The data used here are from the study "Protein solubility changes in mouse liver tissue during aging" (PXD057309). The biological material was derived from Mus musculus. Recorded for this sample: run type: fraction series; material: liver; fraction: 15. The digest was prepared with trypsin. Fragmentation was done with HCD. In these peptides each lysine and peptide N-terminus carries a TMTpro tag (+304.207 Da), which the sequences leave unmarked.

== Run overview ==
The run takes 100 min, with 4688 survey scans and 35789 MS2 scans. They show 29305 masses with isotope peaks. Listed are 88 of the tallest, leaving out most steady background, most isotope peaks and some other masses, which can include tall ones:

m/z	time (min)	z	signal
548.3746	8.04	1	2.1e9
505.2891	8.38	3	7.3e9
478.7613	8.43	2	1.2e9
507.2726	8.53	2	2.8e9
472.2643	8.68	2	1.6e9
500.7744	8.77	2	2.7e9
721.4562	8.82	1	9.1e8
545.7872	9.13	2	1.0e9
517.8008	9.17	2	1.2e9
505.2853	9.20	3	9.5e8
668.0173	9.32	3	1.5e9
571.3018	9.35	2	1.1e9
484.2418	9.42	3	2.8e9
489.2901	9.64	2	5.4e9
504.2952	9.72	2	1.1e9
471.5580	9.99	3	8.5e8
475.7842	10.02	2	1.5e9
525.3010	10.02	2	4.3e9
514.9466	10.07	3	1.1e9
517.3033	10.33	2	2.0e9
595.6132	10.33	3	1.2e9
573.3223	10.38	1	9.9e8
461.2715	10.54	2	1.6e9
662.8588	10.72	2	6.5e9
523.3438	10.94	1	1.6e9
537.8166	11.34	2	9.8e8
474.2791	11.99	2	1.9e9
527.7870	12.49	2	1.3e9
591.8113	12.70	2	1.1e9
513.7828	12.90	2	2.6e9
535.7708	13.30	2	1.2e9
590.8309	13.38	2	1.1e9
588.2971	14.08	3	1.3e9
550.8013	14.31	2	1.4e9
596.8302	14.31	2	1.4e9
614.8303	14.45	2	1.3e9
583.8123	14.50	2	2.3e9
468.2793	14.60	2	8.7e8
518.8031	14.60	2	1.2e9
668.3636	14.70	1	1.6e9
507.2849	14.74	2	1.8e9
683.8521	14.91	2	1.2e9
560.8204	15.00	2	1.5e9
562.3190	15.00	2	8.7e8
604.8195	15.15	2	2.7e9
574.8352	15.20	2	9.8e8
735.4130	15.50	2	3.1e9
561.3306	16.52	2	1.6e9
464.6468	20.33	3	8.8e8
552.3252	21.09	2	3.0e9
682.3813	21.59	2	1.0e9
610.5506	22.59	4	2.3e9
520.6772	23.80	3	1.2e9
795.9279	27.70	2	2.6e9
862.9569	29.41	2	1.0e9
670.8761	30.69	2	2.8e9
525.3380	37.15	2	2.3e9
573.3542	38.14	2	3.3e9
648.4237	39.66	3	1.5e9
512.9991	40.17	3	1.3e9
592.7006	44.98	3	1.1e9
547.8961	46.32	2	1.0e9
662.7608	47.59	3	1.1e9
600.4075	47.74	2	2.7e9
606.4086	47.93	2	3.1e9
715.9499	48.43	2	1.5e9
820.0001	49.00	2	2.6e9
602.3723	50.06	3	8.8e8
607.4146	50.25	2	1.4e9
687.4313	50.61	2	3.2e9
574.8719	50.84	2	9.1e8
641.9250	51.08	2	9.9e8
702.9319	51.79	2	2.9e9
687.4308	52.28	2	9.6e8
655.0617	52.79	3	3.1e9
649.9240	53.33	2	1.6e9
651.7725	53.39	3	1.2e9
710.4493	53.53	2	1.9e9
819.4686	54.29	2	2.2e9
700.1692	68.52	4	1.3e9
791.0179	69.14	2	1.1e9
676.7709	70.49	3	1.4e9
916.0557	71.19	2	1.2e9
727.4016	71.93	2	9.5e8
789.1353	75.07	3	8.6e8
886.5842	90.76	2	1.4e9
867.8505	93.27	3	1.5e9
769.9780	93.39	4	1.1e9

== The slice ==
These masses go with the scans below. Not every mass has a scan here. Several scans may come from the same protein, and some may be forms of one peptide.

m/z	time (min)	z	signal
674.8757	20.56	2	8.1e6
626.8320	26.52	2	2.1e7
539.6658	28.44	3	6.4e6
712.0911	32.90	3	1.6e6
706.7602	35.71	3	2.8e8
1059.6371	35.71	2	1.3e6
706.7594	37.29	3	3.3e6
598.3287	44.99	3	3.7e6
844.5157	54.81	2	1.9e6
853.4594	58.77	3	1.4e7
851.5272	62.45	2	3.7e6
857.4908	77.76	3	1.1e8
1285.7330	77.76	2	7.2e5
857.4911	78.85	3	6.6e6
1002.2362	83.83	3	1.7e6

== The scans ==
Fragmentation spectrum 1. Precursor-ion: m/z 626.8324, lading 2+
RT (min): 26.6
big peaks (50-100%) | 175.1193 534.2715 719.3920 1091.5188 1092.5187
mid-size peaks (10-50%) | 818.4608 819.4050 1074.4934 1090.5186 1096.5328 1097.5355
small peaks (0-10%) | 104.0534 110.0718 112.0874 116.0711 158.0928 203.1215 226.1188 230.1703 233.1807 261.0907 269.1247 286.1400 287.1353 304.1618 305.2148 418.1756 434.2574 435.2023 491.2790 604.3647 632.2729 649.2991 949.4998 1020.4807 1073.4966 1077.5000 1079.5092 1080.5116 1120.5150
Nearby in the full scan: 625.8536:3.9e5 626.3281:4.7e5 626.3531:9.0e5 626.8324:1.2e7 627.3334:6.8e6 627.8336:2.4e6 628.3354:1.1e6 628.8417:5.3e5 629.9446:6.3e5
Interpreted peaks: 175.1193: y1 +R, 304.1618: y2 +E, 435.2023: y3 +M, 534.2715: y4 +V, 649.2991: y5 +D, 819.4050: y7 +GL, 434.2574: b1 +E, 491.2790: b2 +G, 604.3647: b3 +L, 719.3920: b4 +D, 818.4608: b5 +V, 949.4998: b6 +M, 158.0928: y1-17, 287.1353: y2-17, 418.1756: y3-17, 632.2729: y5-17, 261.0907: internal ME, 286.1400: internal GLD, 104.0534: M immonium, 112.0874: R-17 immonium, 305.2148: intact tag
Assignment: EGLDVMER
Certainty: 99%
Protein: E3 ubiquitin-protein ligase MARCHF5 (Marchf5, Q3KNM2)

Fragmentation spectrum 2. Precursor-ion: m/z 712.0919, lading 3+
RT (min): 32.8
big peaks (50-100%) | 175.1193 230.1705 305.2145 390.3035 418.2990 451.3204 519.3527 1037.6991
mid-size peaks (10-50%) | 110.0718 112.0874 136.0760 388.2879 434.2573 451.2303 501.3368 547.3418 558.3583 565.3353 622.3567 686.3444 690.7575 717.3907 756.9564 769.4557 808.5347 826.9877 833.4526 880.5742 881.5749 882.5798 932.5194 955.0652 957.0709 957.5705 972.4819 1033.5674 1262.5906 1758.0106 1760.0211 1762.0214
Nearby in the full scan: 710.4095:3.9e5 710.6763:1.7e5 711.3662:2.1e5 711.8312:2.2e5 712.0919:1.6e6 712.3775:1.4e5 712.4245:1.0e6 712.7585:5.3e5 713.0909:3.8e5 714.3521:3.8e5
Interpreted peaks: 451.3204: y1 +K, 1037.6991: y4 +PGK, 519.3527: y4^2+, 756.9564: y8^2+, 418.2990: b1 +I, 565.3353: b2 +M[Oxidation], 622.3567: b3 +G, 833.4526: b5 +PN, 501.3368: b2-64, 558.3583: b3-64, 769.4557: b5-64, 932.5194: b6-64, 1033.5674: b7-64, 390.3035: a1, 690.7575: precursor-64^3+, 136.0760: Y immonium, 305.2145: intact tag
Assignment: IM[Oxidation]GPNYTPGKK
Certainty: 99%
Protein: Elongation factor 2 (Eef2, P58252)

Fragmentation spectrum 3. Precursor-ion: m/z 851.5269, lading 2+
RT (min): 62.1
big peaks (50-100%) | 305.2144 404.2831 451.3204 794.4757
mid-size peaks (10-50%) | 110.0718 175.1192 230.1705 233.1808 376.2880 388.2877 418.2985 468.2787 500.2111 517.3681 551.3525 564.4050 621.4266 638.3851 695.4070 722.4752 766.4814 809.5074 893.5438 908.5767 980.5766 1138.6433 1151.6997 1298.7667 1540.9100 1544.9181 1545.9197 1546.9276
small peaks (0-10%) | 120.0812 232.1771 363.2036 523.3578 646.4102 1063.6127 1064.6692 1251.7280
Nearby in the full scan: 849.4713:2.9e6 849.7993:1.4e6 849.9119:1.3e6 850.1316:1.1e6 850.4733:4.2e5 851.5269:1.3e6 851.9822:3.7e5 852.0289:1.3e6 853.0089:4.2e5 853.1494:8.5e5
Interpreted peaks: 451.3204: y1 +K, 564.4050: y2 +L, 621.4266: y3 +G, 722.4752: y4 +T, 809.5074: y5 +S, 908.5767: y6 +V, 1064.6692: y8 +GV, 1151.6997: y9 +S, 1298.7667: y10 +F, 404.2831: b1 +V, 551.3525: b2 +F, 638.3851: b3 +S, 695.4070: b4 +G, 794.4757: b5 +V, 893.5438: b6 +V, 980.5766: b7 +S, 1138.6433: b9 +TG, 1251.7280: b10 +L, 1063.6127: b8-18, 376.2880: a1, 523.3578: a2, 766.4814: a5, 120.0812: F immonium, 305.2144: intact tag
Assignment: VFSGVVSTGLK
Certainty: 99%
Protein: Elongation factor 2 (Eef2, P58252)

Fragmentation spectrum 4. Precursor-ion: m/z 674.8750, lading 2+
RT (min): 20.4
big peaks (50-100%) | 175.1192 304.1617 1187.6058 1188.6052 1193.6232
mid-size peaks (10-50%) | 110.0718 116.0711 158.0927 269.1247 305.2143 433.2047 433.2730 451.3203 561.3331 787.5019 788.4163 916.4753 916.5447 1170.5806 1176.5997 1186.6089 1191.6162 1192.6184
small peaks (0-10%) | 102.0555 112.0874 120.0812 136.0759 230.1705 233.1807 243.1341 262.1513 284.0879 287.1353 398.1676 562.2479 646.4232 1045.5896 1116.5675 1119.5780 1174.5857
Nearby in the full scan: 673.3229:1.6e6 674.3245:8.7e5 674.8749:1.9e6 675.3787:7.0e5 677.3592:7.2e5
Interpreted peaks: 175.1192: y1 +R, 304.1617: y2 +E, 433.2047: y3 +E, 562.2479: y4 +E, 788.4163: y6 +LL, 916.4753: y7 +Q, 433.2730: b1 +Q, 561.3331: b2 +Q, 787.5019: b4 +LL, 916.5447: b5 +E, 1045.5896: b6 +E, 158.0927: y1-17, 287.1353: y2-17, 646.4232: a3, 102.0555: E immonium, 112.0874: R-17 immonium, 305.2143: intact tag
Assignment: QQLLEEER
Certainty: 99%
Protein: Ribosome biogenesis protein SLX9 homolog (Slx9, P58468)

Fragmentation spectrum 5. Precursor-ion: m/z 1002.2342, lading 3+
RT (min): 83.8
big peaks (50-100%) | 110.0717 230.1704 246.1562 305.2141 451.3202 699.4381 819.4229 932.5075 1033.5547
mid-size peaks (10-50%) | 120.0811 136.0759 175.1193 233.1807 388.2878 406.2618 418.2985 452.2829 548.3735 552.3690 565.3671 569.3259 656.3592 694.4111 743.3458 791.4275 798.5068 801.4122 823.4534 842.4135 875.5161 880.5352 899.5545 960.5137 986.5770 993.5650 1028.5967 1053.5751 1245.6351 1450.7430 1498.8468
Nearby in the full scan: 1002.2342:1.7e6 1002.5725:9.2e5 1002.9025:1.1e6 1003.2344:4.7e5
Interpreted peaks: 451.3202: y1 +K, 552.3690: y2 +T, 699.4381: y3 +F, 798.5068: y4 +V, 899.5545: y5 +T, 1028.5967: y6 +E, 880.5352: y9^2+ +LWK, 986.5770: y11^2+ +PD, 406.2618: b1 +T, 569.3259: b2 +Y, 656.3592: b3 +S, 819.4229: b4 +Y, 932.5075: b5 +L, 1033.5547: b6 +T, 1245.6351: b8 +PD, 1053.5751: b12^2+, 801.4122: b4-18, 791.4275: a4, 120.0811: F immonium, 136.0759: Y immonium, 305.2141: intact tag
Assignment: TYSYLTPDLWKETVFTK
Certainty: 99%
Protein: Small ribosomal subunit protein uS5 (Rps2, P25444)

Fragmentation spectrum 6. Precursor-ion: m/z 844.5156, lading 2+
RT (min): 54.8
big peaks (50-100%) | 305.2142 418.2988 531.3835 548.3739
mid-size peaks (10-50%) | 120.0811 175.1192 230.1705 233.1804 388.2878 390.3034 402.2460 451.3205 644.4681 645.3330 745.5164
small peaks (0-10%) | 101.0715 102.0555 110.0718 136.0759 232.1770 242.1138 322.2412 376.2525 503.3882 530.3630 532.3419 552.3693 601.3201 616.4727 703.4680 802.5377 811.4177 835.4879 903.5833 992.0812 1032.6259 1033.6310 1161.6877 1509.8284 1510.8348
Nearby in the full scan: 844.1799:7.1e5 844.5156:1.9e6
Interpreted peaks: 451.3205: y1 +K, 552.3693: y2 +T, 418.2988: b1 +L, 703.4680: b4 +TLA, 390.3034: a1, 101.0715: Q immonium, 120.0811: F immonium, 305.2142: intact tag
Assignment: LTLAFSAQTK
Certainty: 45%
Protein: Protein diaphanous homolog 1 (Diaph1, O08808), if the peptide is right
Probable second peptide in the scan: LLITGTEQFNQKPK, 3+, precursor 843.85. Ions: 531.3835: b2, 548.3739: y2, 644.4681: b3, 745.5164: b4, 802.5377: b5, 903.5833: b6, 1032.6259: b7

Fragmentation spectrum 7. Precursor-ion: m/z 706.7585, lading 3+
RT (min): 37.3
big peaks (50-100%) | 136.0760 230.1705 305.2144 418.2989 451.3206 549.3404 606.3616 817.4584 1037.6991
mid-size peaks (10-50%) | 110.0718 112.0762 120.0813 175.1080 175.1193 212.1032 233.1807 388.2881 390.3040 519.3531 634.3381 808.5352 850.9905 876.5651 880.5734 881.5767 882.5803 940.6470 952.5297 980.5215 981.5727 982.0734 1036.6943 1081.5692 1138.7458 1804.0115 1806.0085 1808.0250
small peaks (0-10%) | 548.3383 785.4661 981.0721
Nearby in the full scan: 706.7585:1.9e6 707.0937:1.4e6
Compared with scan 2, the neutral mass is about 16.00 Da lighter. Recurring here: scan 2's b1, y1, y4 and y4^2+. Shifted by that mass: scan 2's b2 to 549.3404, b3 to 606.3616, b5 to 817.4584.
Interpreted peaks: 451.3206: y1 +K, 940.6470: y3 +GK, 1037.6991: y4 +P, 519.3531: y4^2+, 1138.7458: y5 +T, 785.4661: y9^2+, 850.9905: y10^2+ +M, 418.2989: b1 +I, 549.3404: b2 +M, 606.3616: b3 +G, 817.4584: b5 +PN, 980.5215: b6 +Y, 1081.5692: b7 +T, 390.3040: a1, 952.5297: a6, 212.1032: internal PN, 136.0760: Y immonium, 305.2144: intact tag
Assignment: IMGPNYTPGKK
Certainty: 99%
Protein: Elongation factor 2 (Eef2, P58252)

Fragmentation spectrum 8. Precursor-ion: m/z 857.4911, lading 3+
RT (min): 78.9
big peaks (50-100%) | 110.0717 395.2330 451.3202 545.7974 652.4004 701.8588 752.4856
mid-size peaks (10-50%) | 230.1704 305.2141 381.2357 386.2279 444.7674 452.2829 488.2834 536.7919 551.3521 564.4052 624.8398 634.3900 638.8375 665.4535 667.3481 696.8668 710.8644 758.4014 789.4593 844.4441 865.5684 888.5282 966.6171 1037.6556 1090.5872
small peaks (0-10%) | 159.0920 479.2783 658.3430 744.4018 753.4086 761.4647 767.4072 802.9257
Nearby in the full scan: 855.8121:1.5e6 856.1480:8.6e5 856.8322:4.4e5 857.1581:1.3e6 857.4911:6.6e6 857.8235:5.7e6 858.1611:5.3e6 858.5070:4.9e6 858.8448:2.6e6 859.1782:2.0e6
Interpreted peaks: 451.3202: y1 +K, 564.4052: y2 +I, 665.4535: y3 +T, 752.4856: y4 +S, 865.5684: y5 +I, 966.6171: y6 +T, 1037.6556: y7 +A, 452.2829: b1 +F, 551.3521: b2 +V, 652.4004: b3 +T, 789.4593: b4 +H, 395.2330: b4^2+, 888.5282: b5 +V, 444.7674: b5^2+, 488.2834: b6^2+ +S, 1090.5872: b7 +D, 545.7974: b7^2+, 638.8375: b8^2+ +W, 667.3481: b9^2+ +G, 710.8644: b10^2+ +S, 767.4072: b11^2+ +L, 802.9257: b12^2+ +A, 634.3900: b3-18, 386.2279: b4-18^2+, 479.2783: b6-18^2+, 536.7919: b7-18^2+, 658.3430: b9-18^2+, 701.8588: b10-18^2+, 758.4014: b11-18^2+, 844.4441: b13-18^2+, 761.4647: a4, 110.0717: H immonium, 159.0920: W immonium, 305.2141: intact tag
Assignment: FVTHVSDWGSLATISTIK
Certainty: 99%
Protein: Protein CREG1 (Creg1, O88668)

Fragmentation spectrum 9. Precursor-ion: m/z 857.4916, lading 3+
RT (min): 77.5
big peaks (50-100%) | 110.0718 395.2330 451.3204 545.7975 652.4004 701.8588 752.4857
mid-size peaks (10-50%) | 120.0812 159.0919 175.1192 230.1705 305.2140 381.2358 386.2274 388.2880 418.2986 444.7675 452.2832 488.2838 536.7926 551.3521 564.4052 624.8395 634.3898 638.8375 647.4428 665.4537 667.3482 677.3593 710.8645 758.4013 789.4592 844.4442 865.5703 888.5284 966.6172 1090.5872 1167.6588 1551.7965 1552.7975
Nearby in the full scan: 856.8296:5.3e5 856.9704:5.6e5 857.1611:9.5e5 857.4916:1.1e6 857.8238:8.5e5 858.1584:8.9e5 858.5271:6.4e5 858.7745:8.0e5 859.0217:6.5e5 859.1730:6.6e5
The same precursor as scan 8. Shared peaks include that scan's b9^2+, b10^2+, y1, y2, y3, y4, y5 and y6.
Interpreted peaks: 451.3204: y1 +K, 564.4052: y2 +I, 665.4537: y3 +T, 752.4857: y4 +S, 865.5703: y5 +I, 966.6172: y6 +T, 452.2832: b1 +F, 551.3521: b2 +V, 652.4004: b3 +T, 789.4592: b4 +H, 395.2330: b4^2+, 888.5284: b5 +V, 444.7675: b5^2+, 488.2838: b6^2+ +S, 1090.5872: b7 +D, 545.7975: b7^2+, 638.8375: b8^2+ +W, 667.3482: b9^2+ +G, 710.8645: b10^2+ +S, 647.4428: y3-18, 634.3898: b3-18, 386.2274: b4-18^2+, 536.7926: b7-18^2+, 701.8588: b10-18^2+, 758.4013: b11-18^2+, 844.4442: b13-18^2+, 110.0718: H immonium, 120.0812: F immonium, 159.0919: W immonium, 305.2140: intact tag
Assignment: FVTHVSDWGSLATISTIK
Certainty: 99%
Protein: Protein CREG1 (Creg1, O88668)

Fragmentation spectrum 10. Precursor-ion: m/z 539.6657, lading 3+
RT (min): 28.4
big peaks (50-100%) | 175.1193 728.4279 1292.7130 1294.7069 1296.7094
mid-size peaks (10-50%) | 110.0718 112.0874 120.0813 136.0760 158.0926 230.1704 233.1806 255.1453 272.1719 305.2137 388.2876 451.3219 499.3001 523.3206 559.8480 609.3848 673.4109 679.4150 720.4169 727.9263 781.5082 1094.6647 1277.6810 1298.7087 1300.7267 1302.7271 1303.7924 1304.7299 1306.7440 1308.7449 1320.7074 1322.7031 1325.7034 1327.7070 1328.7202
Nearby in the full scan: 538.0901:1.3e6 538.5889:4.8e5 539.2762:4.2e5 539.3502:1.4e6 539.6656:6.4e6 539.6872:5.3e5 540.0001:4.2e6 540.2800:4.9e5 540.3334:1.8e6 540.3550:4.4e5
Interpreted peaks: 175.1193: y1 +R, 272.1719: y2 +P, 499.3001: y4 +VQ, 1094.6647: y6 +YK, 523.3206: b2 +FA, 559.8480: b4^2+ +YK, 609.3848: b5^2+ +V, 673.4109: b6^2+ +Q, 158.0926: y1-17, 255.1453: y2-17, 112.0874: R-17 immonium, 120.0813: F immonium, 136.0760: Y immonium, 305.2137: intact tag
Assignment: FAYKVQPR
Certainty: 99%
Protein: Mitochondrial pyruvate carrier 1 (Mpc1, P63030)

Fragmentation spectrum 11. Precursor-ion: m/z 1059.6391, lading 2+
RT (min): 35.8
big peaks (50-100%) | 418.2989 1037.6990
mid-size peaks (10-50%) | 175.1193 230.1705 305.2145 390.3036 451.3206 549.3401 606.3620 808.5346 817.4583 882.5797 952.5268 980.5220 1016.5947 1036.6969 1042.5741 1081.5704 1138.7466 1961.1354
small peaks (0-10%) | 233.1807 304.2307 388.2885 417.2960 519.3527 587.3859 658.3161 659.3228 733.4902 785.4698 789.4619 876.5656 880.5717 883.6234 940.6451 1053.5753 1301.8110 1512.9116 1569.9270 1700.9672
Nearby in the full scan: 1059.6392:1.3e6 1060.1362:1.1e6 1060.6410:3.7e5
The same neutral mass as scan 7, at another charge, but 2 min earlier. Recurring here: that scan's b5, b6, b7, y1, y3, y4, y5 and y9^2+.
Interpreted peaks: 451.3206: y1 +K, 883.6234: y2 +K, 940.6451: y3 +G, 1037.6990: y4 +P, 1138.7466: y5 +T, 1301.8110: y6 +Y, 1512.9116: y8 +PN, 1569.9270: y9 +G, 785.4698: y9^2+, 1700.9672: y10 +M, 418.2989: b1 +I, 549.3401: b2 +M, 606.3620: b3 +G, 817.4583: b5 +PN, 980.5220: b6 +Y, 1081.5704: b7 +T, 390.3036: a1, 789.4619: a5, 952.5268: a6, 1053.5753: a7, 587.3859: internal PGK, 305.2145: intact tag
Assignment: IMGPNYTPGKK
Certainty: 99%
Protein: Elongation factor 2 (Eef2, P58252)

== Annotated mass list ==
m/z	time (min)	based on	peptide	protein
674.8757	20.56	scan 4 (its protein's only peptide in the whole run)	QQLLEEER	Slx9 (rests on one peptide)
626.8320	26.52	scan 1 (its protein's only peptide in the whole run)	EGLDVMER	Marchf5 (rests on one peptide)
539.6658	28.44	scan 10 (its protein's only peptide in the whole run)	FAYKVQPR	Mpc1 (rests on one peptide)
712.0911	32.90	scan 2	IM[Oxidation]GPNYTPGKK	Eef2
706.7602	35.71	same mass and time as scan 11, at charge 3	IMGPNYTPGKK	Eef2
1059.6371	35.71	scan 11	IMGPNYTPGKK	Eef2
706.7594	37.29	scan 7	IMGPNYTPGKK	Eef2
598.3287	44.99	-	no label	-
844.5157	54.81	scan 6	LTLAFSAQTK (only a guess)	Diaph1, if the peptide is right
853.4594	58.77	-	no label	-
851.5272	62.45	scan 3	VFSGVVSTGLK	Eef2
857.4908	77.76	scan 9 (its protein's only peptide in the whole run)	FVTHVSDWGSLATISTIK	Creg1 (rests on one peptide)
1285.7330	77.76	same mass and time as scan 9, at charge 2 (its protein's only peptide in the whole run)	FVTHVSDWGSLATISTIK	Creg1 (rests on one peptide)
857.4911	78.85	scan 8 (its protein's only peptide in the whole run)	FVTHVSDWGSLATISTIK	Creg1 (rests on one peptide)
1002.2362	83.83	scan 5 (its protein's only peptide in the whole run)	TYSYLTPDLWKETVFTK	Rps2 (rests on one peptide)

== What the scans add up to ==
- Scans 2, 3, 7 and 11: 2 peptides of Elongation factor 2 (Eef2, P58252). These scans cover residues 416-426 and 429-439 of its 858 residues.